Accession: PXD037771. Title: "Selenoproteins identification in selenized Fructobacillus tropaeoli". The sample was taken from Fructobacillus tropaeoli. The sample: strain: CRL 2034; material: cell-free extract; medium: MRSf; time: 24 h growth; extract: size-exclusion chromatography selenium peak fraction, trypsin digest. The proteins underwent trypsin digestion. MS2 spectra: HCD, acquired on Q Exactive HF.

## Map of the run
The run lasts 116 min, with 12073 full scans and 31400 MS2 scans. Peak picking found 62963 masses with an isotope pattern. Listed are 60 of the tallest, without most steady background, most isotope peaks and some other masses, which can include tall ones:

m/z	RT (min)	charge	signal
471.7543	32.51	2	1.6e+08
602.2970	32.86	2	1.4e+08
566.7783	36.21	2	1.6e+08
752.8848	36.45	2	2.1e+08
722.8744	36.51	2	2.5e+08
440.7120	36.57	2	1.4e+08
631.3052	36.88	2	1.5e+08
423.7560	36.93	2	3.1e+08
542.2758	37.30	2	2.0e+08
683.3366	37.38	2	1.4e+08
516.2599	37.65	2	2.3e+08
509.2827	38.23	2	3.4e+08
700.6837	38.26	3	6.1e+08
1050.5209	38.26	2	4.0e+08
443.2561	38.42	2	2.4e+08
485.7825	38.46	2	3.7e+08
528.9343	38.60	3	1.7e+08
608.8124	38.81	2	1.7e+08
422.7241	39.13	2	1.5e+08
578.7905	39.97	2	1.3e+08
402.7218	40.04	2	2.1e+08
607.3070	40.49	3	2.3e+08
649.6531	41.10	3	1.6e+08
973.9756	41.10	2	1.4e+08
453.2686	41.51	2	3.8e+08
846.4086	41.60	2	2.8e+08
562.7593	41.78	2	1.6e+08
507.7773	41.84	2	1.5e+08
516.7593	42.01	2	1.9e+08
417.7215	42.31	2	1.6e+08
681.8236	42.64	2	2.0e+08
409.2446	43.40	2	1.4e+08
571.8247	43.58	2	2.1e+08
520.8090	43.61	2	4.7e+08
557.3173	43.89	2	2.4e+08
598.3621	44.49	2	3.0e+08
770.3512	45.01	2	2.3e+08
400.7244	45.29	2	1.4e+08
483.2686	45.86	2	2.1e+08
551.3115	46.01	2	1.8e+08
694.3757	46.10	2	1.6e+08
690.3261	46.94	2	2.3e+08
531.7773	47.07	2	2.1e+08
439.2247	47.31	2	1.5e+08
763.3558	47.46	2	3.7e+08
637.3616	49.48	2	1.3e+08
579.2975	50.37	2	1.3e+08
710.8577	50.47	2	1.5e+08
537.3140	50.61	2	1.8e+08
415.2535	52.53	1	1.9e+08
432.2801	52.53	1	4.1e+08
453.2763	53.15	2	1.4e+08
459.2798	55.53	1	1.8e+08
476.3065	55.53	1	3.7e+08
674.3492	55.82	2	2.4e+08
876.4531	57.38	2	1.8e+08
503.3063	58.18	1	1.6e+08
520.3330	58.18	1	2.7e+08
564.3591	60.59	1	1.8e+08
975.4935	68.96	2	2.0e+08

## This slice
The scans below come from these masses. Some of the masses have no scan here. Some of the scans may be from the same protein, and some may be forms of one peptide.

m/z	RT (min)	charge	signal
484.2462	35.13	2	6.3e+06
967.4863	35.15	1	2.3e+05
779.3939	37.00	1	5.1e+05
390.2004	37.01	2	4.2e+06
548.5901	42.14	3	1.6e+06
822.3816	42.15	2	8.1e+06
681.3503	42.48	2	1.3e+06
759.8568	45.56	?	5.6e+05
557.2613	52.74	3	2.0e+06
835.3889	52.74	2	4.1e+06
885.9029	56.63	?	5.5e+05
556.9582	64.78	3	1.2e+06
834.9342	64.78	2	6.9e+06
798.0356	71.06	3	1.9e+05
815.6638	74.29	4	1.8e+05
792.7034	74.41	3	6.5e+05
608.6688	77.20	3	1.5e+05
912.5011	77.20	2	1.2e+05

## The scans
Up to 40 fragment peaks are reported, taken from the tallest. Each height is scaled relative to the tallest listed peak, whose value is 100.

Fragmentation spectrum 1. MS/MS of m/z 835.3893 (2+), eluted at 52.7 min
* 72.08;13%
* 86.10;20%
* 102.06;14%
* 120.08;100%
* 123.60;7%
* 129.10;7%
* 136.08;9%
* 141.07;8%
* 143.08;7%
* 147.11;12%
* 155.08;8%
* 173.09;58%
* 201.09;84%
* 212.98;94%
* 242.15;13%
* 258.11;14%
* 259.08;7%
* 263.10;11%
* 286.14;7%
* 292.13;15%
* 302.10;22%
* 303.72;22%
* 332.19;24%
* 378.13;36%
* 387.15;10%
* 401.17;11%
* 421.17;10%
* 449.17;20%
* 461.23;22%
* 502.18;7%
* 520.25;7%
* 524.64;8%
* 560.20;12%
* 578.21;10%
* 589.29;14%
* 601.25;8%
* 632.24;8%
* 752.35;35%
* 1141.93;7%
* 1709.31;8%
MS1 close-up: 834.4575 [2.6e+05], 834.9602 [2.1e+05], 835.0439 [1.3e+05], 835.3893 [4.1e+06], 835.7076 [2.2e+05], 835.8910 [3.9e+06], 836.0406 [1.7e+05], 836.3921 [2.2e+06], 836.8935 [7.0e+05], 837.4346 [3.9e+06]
Candidates, best first:
- AEFDDAVAVYQENAK - almost certain
Annotation:
* 72.08;13% <imm V>
* 86.10;20% <unknown>
* 102.06;14% <imm E>
* 120.08;100% <imm F>
* 123.60;7% <unknown>
* 129.10;7% <y1-18>
* 136.08;9% <imm Y>
* 141.07;8% <unknown>
* 143.08;7% <unknown>
* 147.11;12% <y1>
* 155.08;8% <unknown>
* 173.09;58% <a2>
* 201.09;84% <b2>
* 212.98;94% <unknown>
* 242.15;13% <internal AVA>
* 258.11;14% <internal QE>
* 259.08;7% <unknown>
* 263.10;11% <internal FD>
* 286.14;7% <unknown>
* 292.13;15% <internal YQ>
* 302.10;22% <internal DDA>
* 303.72;22% <unknown>
* 332.19;24% <y3>
* 378.13;36% <internal FDD>
* 387.15;10% <unknown>
* 401.17;11% <internal DDAV>
* 421.17;10% <internal YQE>
* 449.17;20% <internal FDDA>
* 461.23;22% <y4>
* 502.18;7% <unknown>
* 520.25;7% <unknown>
* 524.64;8% <unknown>
* 560.20;12% <b5-18>
* 578.21;10% <b5>
* 589.29;14% <y5>
* 601.25;8% <unknown>
* 632.24;8% <unknown>
* 752.35;35% <y6>
* 1141.93;7% <unknown>
* 1709.31;8% <unknown>

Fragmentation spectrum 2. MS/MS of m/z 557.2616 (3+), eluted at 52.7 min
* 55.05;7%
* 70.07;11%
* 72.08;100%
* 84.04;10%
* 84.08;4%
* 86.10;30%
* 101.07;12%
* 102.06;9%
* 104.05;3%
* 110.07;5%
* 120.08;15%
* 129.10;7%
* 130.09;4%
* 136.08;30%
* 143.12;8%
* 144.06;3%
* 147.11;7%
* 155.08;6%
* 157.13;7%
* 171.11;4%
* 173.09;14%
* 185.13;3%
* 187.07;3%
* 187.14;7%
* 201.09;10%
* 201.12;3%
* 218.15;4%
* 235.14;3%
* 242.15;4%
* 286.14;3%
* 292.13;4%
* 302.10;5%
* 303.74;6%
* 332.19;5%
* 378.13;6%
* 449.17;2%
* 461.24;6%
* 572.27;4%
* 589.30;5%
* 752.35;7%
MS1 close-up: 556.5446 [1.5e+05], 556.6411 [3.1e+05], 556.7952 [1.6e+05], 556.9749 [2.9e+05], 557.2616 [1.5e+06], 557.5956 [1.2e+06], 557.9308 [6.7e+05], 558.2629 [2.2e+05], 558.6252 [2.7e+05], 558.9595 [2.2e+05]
The same neutral mass as scan 1, at another charge and at about the same time. Recurring here: that scan's b2, y1, y3, y4, y5 and y6.
Candidates, best first:
- AEFDDAVAVYQENAK - almost certain
Annotation:
* 55.05;7% <unknown>
* 70.07;11% <unknown>
* 72.08;100% <imm V>
* 84.04;10% <imm E-18>
* 84.08;4% <imm K-17>
* 86.10;30% <unknown>
* 101.07;12% <imm Q>
* 102.06;9% <imm E>
* 104.05;3% <unknown>
* 110.07;5% <unknown>
* 120.08;15% <imm F>
* 129.10;7% <y1-18>
* 130.09;4% <y1-17>
* 136.08;30% <imm Y>
* 143.12;8% <internal AV-28>
* 144.06;3% <unknown>
* 147.11;7% <y1>
* 155.08;6% <unknown>
* 157.13;7% <unknown>
* 171.11;4% <internal AV>
* 173.09;14% <a2>
* 185.13;3% <unknown>
* 187.07;3% <internal DA>
* 187.14;7% <unknown>
* 201.09;10% <b2>
* 201.12;3% <y2-17>
* 218.15;4% <y2>
* 235.14;3% <unknown>
* 242.15;4% <internal AVA>
* 286.14;3% <internal DAV>
* 292.13;4% <internal YQ>
* 302.10;5% <internal DDA>
* 303.74;6% <unknown>
* 332.19;5% <y3>
* 378.13;6% <internal FDD>
* 449.17;2% <internal FDDA>
* 461.24;6% <y4>
* 572.27;4% <y5-17>
* 589.30;5% <y5>
* 752.35;7% <y6>

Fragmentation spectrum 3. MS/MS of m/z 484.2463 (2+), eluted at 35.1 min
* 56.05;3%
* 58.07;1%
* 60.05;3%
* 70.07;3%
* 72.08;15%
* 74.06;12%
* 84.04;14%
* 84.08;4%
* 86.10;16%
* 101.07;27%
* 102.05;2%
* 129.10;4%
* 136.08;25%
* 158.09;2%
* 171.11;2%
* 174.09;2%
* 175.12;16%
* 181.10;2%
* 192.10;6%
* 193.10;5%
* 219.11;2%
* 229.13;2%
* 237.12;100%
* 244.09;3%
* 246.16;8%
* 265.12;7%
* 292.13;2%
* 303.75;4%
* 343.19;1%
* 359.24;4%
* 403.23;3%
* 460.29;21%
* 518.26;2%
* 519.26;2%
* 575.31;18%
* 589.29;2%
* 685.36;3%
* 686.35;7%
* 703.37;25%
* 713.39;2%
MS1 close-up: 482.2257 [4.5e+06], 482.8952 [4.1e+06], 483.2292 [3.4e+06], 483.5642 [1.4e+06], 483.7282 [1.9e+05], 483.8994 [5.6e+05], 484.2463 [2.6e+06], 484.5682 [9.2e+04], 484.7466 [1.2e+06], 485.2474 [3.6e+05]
Candidates, best first:
- TYQDTLAR - almost certain
Annotation:
* 56.05;3% <unknown>
* 58.07;1% <unknown>
* 60.05;3% <unknown>
* 70.07;3% <unknown>
* 72.08;15% <unknown>
* 74.06;12% <a1>
* 84.04;14% <imm Q-17>
* 84.08;4% <unknown>
* 86.10;16% <imm L/I>
* 101.07;27% <imm Q>
* 102.05;2% <unknown>
* 129.10;4% <unknown>
* 136.08;25% <imm Y>
* 158.09;2% <y1-17>
* 171.11;2% <unknown>
* 174.09;2% <unknown>
* 175.12;16% <y1>
* 181.10;2% <unknown>
* 192.10;6% <unknown>
* 193.10;5% <unknown>
* 219.11;2% <unknown>
* 229.13;2% <y2-17>
* 237.12;100% <a2>
* 244.09;3% <internal QD>
* 246.16;8% <y2>
* 265.12;7% <b2>
* 292.13;2% <internal YQ>
* 303.75;4% <unknown>
* 343.19;1% <y6-18(2+)>
* 359.24;4% <y3>
* 403.23;3% <unknown>
* 460.29;21% <y4>
* 518.26;2% <unknown>
* 519.26;2% <unknown>
* 575.31;18% <y5>
* 589.29;2% <unknown>
* 685.36;3% <y6-18>
* 686.35;7% <y6-17>
* 703.37;25% <y6>
* 713.39;2% <unknown>

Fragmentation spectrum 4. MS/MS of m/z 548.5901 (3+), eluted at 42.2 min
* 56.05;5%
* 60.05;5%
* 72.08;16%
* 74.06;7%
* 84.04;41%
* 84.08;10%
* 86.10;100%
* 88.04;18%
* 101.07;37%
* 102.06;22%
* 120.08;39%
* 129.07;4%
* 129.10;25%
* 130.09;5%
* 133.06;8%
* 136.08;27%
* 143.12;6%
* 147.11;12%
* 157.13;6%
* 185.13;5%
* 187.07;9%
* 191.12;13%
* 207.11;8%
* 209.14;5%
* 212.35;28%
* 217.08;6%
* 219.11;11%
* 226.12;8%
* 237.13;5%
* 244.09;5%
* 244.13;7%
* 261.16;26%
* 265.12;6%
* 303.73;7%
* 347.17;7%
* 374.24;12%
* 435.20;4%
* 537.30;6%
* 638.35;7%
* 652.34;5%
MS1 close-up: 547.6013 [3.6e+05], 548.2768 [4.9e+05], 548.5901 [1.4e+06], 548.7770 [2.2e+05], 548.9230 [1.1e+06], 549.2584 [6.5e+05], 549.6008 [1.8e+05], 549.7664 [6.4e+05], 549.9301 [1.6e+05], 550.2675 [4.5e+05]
Candidates, best first:
- FAQSEADQETYLNK - almost certain
Annotation:
* 56.05;5% <unknown>
* 60.05;5% <imm S>
* 72.08;16% <unknown>
* 74.06;7% <y1(2+)>
* 84.04;41% <imm E-18>
* 84.08;10% <imm K-17>
* 86.10;100% <imm L/I>
* 88.04;18% <imm D>
* 101.07;37% <imm Q>
* 102.06;22% <imm E>
* 120.08;39% <imm F>
* 129.07;4% <unknown>
* 129.10;25% <y1-18>
* 130.09;5% <y1-17>
* 133.06;8% <unknown>
* 136.08;27% <imm Y>
* 143.12;6% <unknown>
* 147.11;12% <y1>
* 157.13;6% <unknown>
* 185.13;5% <unknown>
* 187.07;9% <internal AD>
* 191.12;13% <a2>
* 207.11;8% <unknown>
* 209.14;5% <unknown>
* 212.35;28% <unknown>
* 217.08;6% <internal SE>
* 219.11;11% <b2>
* 226.12;8% <unknown>
* 237.13;5% <unknown>
* 244.09;5% <internal DQ>
* 244.13;7% <y2-17>
* 261.16;26% <y2>
* 265.12;6% <internal TY>
* 303.73;7% <unknown>
* 347.17;7% <b3>
* 374.24;12% <y3>
* 435.20;4% <unknown>
* 537.30;6% <y4>
* 638.35;7% <y5>
* 652.34;5% <unknown>

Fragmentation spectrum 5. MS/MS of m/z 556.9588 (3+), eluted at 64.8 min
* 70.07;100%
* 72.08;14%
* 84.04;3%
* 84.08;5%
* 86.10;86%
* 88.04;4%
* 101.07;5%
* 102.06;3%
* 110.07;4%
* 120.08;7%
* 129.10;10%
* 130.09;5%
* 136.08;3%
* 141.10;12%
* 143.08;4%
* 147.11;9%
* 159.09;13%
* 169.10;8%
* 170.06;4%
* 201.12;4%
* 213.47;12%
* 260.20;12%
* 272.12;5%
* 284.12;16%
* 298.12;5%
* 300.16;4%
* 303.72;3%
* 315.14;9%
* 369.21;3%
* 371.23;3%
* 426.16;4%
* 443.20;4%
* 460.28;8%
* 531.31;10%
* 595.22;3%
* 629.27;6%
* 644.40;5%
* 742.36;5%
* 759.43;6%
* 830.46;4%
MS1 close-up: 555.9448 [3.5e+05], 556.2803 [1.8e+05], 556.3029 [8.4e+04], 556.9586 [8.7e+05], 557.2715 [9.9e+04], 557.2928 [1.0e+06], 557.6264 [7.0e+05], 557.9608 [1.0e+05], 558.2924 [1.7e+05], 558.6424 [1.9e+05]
Candidates, best first:
- WQQADLPADLAAELK - almost certain
Annotation:
* 70.07;100% <imm P>
* 72.08;14% <unknown>
* 84.04;3% <imm E-18>
* 84.08;5% <imm K-17>
* 86.10;86% <imm L/I>
* 88.04;4% <imm D>
* 101.07;5% <imm Q>
* 102.06;3% <imm E>
* 110.07;4% <unknown>
* 120.08;7% <unknown>
* 129.10;10% <y1-18>
* 130.09;5% <y1-17>
* 136.08;3% <unknown>
* 141.10;12% <internal PA-28>
* 143.08;4% <internal AA>
* 147.11;9% <y1>
* 159.09;13% <imm W>
* 169.10;8% <internal PA>
* 170.06;4% <unknown>
* 201.12;4% <unknown>
* 213.47;12% <unknown>
* 260.20;12% <y2>
* 272.12;5% <internal AAE>
* 284.12;16% <internal PAD>
* 298.12;5% <b2-17>
* 300.16;4% <internal ADL>
* 303.72;3% <unknown>
* 315.14;9% <b2>
* 369.21;3% <unknown>
* 371.23;3% <y3-18>
* 426.16;4% <unknown>
* 443.20;4% <b3>
* 460.28;8% <y4>
* 531.31;10% <y5>
* 595.22;3% <unknown>
* 629.27;6% <b5>
* 644.40;5% <y6>
* 742.36;5% <b6>
* 759.43;6% <y7>
* 830.46;4% <y8>

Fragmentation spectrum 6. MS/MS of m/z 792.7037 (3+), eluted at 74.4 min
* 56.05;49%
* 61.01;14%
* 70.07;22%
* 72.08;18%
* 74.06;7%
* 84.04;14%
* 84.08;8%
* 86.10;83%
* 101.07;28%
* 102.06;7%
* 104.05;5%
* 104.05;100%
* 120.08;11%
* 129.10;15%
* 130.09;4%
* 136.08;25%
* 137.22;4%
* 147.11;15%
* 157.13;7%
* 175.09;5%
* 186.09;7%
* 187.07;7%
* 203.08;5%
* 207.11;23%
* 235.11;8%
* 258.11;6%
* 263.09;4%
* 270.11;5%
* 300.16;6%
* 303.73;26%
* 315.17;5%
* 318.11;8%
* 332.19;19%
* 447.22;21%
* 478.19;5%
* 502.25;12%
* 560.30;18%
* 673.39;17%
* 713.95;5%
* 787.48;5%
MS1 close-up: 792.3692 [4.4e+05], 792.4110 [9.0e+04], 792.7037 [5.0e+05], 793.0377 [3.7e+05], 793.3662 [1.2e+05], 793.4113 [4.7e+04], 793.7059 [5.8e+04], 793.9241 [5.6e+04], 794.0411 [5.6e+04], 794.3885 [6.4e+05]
Candidates, best first:
- AYQDYADATAMMADALILDGQK isolated at M+1 - highly likely
Annotation:
* 56.05;49% <unknown>
* 61.01;14% <unknown>
* 70.07;22% <unknown>
* 72.08;18% <unknown>
* 74.06;7% <y1(2+)>
* 84.04;14% <imm Q-17>
* 84.08;8% <imm K-17>
* 86.10;83% <imm L/I>
* 101.07;28% <imm Q>
* 102.06;7% <unknown>
* 104.05;5% <unknown>
* 104.05;100% <imm M>
* 120.08;11% <unknown>
* 129.10;15% <y1-18>
* 130.09;4% <y1-17>
* 136.08;25% <imm Y>
* 137.22;4% <unknown>
* 147.11;15% <y1>
* 157.13;7% <unknown>
* 175.09;5% <internal AM-28>
* 186.09;7% <internal GQ>
* 187.07;7% <internal AD>
* 203.08;5% <internal AM>
* 207.11;23% <a2>
* 235.11;8% <b2>
* 258.11;6% <internal ADA>
* 263.09;4% <internal MM>
* 270.11;5% <unknown>
* 300.16;6% <internal DAL>
* 303.73;26% <unknown>
* 315.17;5% <y3-17>
* 318.11;8% <internal MAD>
* 332.19;19% <y3>
* 447.22;21% <y4>
* 478.19;5% <b4>
* 502.25;12% <unknown>
* 560.30;18% <y5>
* 673.39;17% <y6>
* 713.95;5% <unknown>
* 787.48;5% <unknown>

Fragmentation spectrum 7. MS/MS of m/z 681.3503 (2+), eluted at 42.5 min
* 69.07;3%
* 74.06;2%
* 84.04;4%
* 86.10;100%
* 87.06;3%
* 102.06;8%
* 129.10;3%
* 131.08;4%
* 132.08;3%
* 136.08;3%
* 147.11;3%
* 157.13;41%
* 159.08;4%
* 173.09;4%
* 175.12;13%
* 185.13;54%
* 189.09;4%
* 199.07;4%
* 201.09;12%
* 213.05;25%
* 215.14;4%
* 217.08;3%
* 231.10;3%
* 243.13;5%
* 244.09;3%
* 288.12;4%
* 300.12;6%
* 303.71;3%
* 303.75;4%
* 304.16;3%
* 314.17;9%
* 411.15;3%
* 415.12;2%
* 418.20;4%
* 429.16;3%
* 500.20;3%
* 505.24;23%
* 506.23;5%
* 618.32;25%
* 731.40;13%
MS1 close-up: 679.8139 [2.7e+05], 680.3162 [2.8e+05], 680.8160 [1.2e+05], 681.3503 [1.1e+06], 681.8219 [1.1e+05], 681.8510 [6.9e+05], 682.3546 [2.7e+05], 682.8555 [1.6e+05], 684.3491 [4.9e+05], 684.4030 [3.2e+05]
Candidates, best first:
- IAESTEIISNER - almost certain
Annotation:
* 69.07;3% <unknown>
* 74.06;2% <imm T>
* 84.04;4% <imm E-18>
* 86.10;100% <imm L/I>
* 87.06;3% <imm N>
* 102.06;8% <imm E>
* 129.10;3% <unknown>
* 131.08;4% <unknown>
* 132.08;3% <unknown>
* 136.08;3% <unknown>
* 147.11;3% <unknown>
* 157.13;41% <a2>
* 159.08;4% <unknown>
* 173.09;4% <internal AE-28>
* 175.12;13% <y1>
* 185.13;54% <b2>
* 189.09;4% <internal ST>
* 199.07;4% <internal ES-18>
* 201.09;12% <internal AE>
* 213.05;25% <unknown>
* 215.14;4% <internal EI-28>
* 217.08;3% <internal ES>
* 231.10;3% <internal TE>
* 243.13;5% <internal EI>
* 244.09;3% <internal NE>
* 288.12;4% <internal AES>
* 300.12;6% <unknown>
* 303.71;3% <unknown>
* 303.75;4% <unknown>
* 304.16;3% <y2>
* 314.17;9% <b3>
* 411.15;3% <unknown>
* 415.12;2% <unknown>
* 418.20;4% <y3>
* 429.16;3% <unknown>
* 500.20;3% <unknown>
* 505.24;23% <y4>
* 506.23;5% <unknown>
* 618.32;25% <y5>
* 731.40;13% <y6>

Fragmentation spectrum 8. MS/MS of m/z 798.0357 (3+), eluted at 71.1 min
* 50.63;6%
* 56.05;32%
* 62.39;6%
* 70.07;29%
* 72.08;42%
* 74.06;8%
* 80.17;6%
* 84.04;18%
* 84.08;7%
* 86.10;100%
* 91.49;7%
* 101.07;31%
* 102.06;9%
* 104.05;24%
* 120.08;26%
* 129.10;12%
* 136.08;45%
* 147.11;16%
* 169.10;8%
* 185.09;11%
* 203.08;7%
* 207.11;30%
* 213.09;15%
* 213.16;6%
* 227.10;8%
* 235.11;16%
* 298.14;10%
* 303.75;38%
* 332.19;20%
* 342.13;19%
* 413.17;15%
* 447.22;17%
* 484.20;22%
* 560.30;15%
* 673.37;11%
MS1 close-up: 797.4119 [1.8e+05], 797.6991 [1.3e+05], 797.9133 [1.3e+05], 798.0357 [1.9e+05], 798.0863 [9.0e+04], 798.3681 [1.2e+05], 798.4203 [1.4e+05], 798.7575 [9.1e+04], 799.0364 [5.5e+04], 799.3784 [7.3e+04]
Candidates, best first:
- AYQDYADATAMM[Oxidation]ADALILDGQK isolated at M+1 - about even
- AYQDYADATAM[Oxidation]MADALILDGQK isolated at M+1 - less likely
The doubt is over which residue is modified.
Annotation for the first candidate:
* 50.63;6% <unknown>
* 56.05;32% <unknown>
* 62.39;6% <unknown>
* 70.07;29% <unknown>
* 72.08;42% <unknown>
* 74.06;8% <y1(2+)>
* 80.17;6% <unknown>
* 84.04;18% <imm Q-17>
* 84.08;7% <imm K-17>
* 86.10;100% <imm L/I>
* 91.49;7% <unknown>
* 101.07;31% <imm Q>
* 102.06;9% <unknown>
* 104.05;24% <imm M>
* 120.08;26% <unknown>
* 129.10;12% <y1-18>
* 136.08;45% <imm Y>
* 147.11;16% <y1>
* 169.10;8% <unknown>
* 185.09;11% <unknown>
* 203.08;7% <internal AM>
* 207.11;30% <a2>
* 213.09;15% <unknown>
* 213.16;6% <unknown>
* 227.10;8% <unknown>
* 235.11;16% <b2>
* 298.14;10% <unknown>
* 303.75;38% <unknown>
* 332.19;20% <y3>
* 342.13;19% <unknown>
* 413.17;15% <unknown>
* 447.22;17% <y4>
* 484.20;22% <unknown>
* 560.30;15% <y5>
* 673.37;11% <unknown>

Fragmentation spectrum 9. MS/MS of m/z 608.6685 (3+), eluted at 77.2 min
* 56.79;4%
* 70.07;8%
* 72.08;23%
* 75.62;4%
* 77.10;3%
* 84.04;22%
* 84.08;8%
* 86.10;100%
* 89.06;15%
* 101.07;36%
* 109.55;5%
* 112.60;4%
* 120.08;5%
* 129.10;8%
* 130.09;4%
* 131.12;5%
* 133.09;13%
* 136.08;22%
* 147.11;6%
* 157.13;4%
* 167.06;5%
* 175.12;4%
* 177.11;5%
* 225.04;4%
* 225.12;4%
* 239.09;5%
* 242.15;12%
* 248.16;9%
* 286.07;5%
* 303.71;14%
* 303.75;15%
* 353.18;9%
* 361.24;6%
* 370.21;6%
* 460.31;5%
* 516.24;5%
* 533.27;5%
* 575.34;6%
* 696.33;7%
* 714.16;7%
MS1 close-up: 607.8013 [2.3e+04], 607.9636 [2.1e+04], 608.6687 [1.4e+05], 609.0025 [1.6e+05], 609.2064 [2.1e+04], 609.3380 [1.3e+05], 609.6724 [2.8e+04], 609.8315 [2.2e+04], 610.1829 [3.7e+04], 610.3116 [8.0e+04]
Candidates, best first:
- QLQYYLQALQDVLTK - almost certain
Annotation:
* 56.79;4% <unknown>
* 70.07;8% <unknown>
* 72.08;23% <imm V>
* 75.62;4% <unknown>
* 77.10;3% <unknown>
* 84.04;22% <imm Q-17>
* 84.08;8% <imm K-17>
* 86.10;100% <imm L/I>
* 89.06;15% <unknown>
* 101.07;36% <a1>
* 109.55;5% <unknown>
* 112.60;4% <unknown>
* 120.08;5% <unknown>
* 129.10;8% <y1-18>
* 130.09;4% <y1-17>
* 131.12;5% <unknown>
* 133.09;13% <unknown>
* 136.08;22% <imm Y>
* 147.11;6% <y1>
* 157.13;4% <unknown>
* 167.06;5% <unknown>
* 175.12;4% <unknown>
* 177.11;5% <unknown>
* 225.04;4% <unknown>
* 225.12;4% <b2-17>
* 239.09;5% <unknown>
* 242.15;12% <b2>
* 248.16;9% <y2>
* 286.07;5% <unknown>
* 303.71;14% <unknown>
* 303.75;15% <unknown>
* 353.18;9% <b3-17>
* 361.24;6% <y3>
* 370.21;6% <b3>
* 460.31;5% <y4>
* 516.24;5% <b4-17>
* 533.27;5% <b4>
* 575.34;6% <y5>
* 696.33;7% <b5>
* 714.16;7% <unknown>

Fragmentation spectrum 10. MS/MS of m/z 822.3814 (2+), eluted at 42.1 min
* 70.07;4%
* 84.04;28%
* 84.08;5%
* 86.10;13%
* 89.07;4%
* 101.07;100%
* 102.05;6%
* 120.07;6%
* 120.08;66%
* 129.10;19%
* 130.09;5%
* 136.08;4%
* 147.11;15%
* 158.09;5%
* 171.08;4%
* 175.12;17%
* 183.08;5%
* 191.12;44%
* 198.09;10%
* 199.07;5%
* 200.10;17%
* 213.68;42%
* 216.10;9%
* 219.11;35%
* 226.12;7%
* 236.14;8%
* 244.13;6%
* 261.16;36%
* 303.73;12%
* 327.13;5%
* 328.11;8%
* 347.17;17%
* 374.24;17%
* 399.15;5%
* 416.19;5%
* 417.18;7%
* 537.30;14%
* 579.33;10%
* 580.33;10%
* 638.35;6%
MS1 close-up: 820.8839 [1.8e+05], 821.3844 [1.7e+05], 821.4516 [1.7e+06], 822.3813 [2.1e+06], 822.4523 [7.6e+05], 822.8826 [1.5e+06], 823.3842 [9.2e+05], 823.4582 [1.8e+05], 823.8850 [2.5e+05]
The same neutral mass as scan 4, in a different charge state and at about the same time. The peaks in common include that scan's b2, b3, y1, y2, y3, y4 and y5.
Candidates, best first:
- FAQSEADQETYLNK - almost certain
Annotation:
* 70.07;4% <unknown>
* 84.04;28% <imm E-18>
* 84.08;5% <imm K-17>
* 86.10;13% <imm L/I>
* 89.07;4% <unknown>
* 101.07;100% <imm Q>
* 102.05;6% <imm E>
* 120.07;6% <unknown>
* 120.08;66% <imm F>
* 129.10;19% <y1-18>
* 130.09;5% <y1-17>
* 136.08;4% <imm Y>
* 147.11;15% <y1>
* 158.09;5% <unknown>
* 171.08;4% <unknown>
* 175.12;17% <unknown>
* 183.08;5% <unknown>
* 191.12;44% <a2>
* 198.09;10% <internal QS-18>
* 199.07;5% <unknown>
* 200.10;17% <internal AQ>
* 213.68;42% <unknown>
* 216.10;9% <internal QS>
* 219.11;35% <b2>
* 226.12;7% <unknown>
* 236.14;8% <unknown>
* 244.13;6% <y2-17>
* 261.16;36% <y2>
* 303.73;12% <unknown>
* 327.13;5% <unknown>
* 328.11;8% <unknown>
* 347.17;17% <b3>
* 374.24;17% <y3>
* 399.15;5% <unknown>
* 416.19;5% <b4-18>
* 417.18;7% <b4-17>
* 537.30;14% <y4>
* 579.33;10% <unknown>
* 580.33;10% <unknown>
* 638.35;6% <y5>

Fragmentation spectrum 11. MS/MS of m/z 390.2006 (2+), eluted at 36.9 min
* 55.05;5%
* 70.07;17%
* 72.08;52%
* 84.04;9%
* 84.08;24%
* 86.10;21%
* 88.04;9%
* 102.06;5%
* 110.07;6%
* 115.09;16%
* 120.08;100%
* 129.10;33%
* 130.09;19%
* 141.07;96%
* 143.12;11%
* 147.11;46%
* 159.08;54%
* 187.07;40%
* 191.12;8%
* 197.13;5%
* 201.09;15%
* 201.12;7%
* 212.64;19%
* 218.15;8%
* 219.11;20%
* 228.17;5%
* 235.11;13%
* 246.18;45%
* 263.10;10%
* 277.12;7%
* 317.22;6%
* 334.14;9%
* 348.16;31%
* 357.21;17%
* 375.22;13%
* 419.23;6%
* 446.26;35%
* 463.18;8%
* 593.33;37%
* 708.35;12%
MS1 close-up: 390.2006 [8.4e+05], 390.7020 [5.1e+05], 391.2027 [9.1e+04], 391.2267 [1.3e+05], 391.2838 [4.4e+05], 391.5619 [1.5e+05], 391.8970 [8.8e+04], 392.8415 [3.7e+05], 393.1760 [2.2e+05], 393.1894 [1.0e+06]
Candidates, best first:
- ADFAEVK - almost certain
Annotation:
* 55.05;5% <unknown>
* 70.07;17% <unknown>
* 72.08;52% <imm V>
* 84.04;9% <imm E-18>
* 84.08;24% <imm K-17>
* 86.10;21% <unknown>
* 88.04;9% <imm D>
* 102.06;5% <imm E>
* 110.07;6% <unknown>
* 115.09;16% <unknown>
* 120.08;100% <imm F>
* 129.10;33% <y1-18>
* 130.09;19% <y1-17>
* 141.07;96% <unknown>
* 143.12;11% <unknown>
* 147.11;46% <y1>
* 159.08;54% <a2>
* 187.07;40% <b2>
* 191.12;8% <internal FA-28>
* 197.13;5% <unknown>
* 201.09;15% <internal AE>
* 201.12;7% <unknown>
* 212.64;19% <unknown>
* 218.15;8% <unknown>
* 219.11;20% <internal FA>
* 228.17;5% <y2-18>
* 235.11;13% <internal DF-28>
* 246.18;45% <y2>
* 263.10;10% <internal DF>
* 277.12;7% <unknown>
* 317.22;6% <unknown>
* 334.14;9% <b3>
* 348.16;31% <internal FAE>
* 357.21;17% <y3-18>
* 375.22;13% <y3>
* 419.23;6% <unknown>
* 446.26;35% <y4>
* 463.18;8% <internal DFAE>
* 593.33;37% <y5>
* 708.35;12% <y6>

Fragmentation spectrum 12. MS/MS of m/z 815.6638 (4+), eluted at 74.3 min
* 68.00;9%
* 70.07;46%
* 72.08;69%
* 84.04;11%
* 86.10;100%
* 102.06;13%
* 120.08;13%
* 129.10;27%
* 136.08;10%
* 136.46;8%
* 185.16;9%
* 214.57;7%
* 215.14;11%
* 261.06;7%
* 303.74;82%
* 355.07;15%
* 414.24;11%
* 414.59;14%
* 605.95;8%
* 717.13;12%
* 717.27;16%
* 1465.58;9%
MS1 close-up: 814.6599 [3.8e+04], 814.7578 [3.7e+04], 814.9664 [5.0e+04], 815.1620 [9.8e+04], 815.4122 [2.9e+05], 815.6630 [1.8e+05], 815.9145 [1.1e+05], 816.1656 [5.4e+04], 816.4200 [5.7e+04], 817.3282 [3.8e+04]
Candidates, best first: unidentified

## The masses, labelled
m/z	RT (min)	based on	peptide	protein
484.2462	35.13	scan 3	TYQDTLAR	phosphoglucomutase (alpha-D-glucose-1,6-bisphosphate-dependent) (A0ABM9MQI1)
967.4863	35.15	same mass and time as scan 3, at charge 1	TYQDTLAR	phosphoglucomutase (alpha-D-glucose-1,6-bisphosphate-dependent) (A0ABM9MQI1)
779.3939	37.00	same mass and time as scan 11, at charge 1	ADFAEVK	Methyl-accepting chemotaxis protein (A0A3F3H0D2)
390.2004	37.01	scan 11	ADFAEVK	Methyl-accepting chemotaxis protein (A0A3F3H0D2)
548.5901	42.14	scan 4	FAQSEADQETYLNK	Methyl-accepting chemotaxis protein (A0A3F3H0D2)
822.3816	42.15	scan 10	FAQSEADQETYLNK	Methyl-accepting chemotaxis protein (A0A3F3H0D2)
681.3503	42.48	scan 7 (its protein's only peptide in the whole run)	IAESTEIISNER	histidine kinase (A0A3F3H4P3) (rests on one peptide)
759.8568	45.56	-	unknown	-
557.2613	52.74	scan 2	AEFDDAVAVYQENAK	Methyl-accepting chemotaxis protein (A0A3F3H0D2)
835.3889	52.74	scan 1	AEFDDAVAVYQENAK	Methyl-accepting chemotaxis protein (A0A3F3H0D2)
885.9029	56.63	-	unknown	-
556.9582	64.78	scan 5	WQQADLPADLAAELK	phosphoglucomutase (alpha-D-glucose-1,6-bisphosphate-dependent) (A0ABM9MQI1)
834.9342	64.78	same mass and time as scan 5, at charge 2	WQQADLPADLAAELK	phosphoglucomutase (alpha-D-glucose-1,6-bisphosphate-dependent) (A0ABM9MQI1)
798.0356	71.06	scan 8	AYQDYADATAMM[Oxidation]ADALILDGQK isolated at M+1 (site uncertain)	Methyl-accepting chemotaxis protein (A0A3F3H0D2)
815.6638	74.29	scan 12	unknown	-
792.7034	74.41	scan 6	AYQDYADATAMMADALILDGQK isolated at M+1	Methyl-accepting chemotaxis protein (A0A3F3H0D2)
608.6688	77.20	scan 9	QLQYYLQALQDVLTK	Methyl-accepting chemotaxis protein (A0A3F3H0D2)
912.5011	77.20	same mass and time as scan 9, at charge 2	QLQYYLQALQDVLTK	Methyl-accepting chemotaxis protein (A0A3F3H0D2)

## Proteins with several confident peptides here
- Scans 1, 2, 4, 6, 8, 9, 10 and 11: 5 peptides of Methyl-accepting chemotaxis protein (FTRO_0060570, A0A3F3H0D2). These scans cover residues 8-22, 52-73, 94-115 and 121-134 of its 145 residues.
- Scans 3 and 5: 2 peptides of phosphoglucomutase (alpha-D-glucose-1,6-bisphosphate-dependent) (R53137_KAKDMLNK_00391, A0ABM9MQI1). These scans cover residues 2-24 of its 567 residues.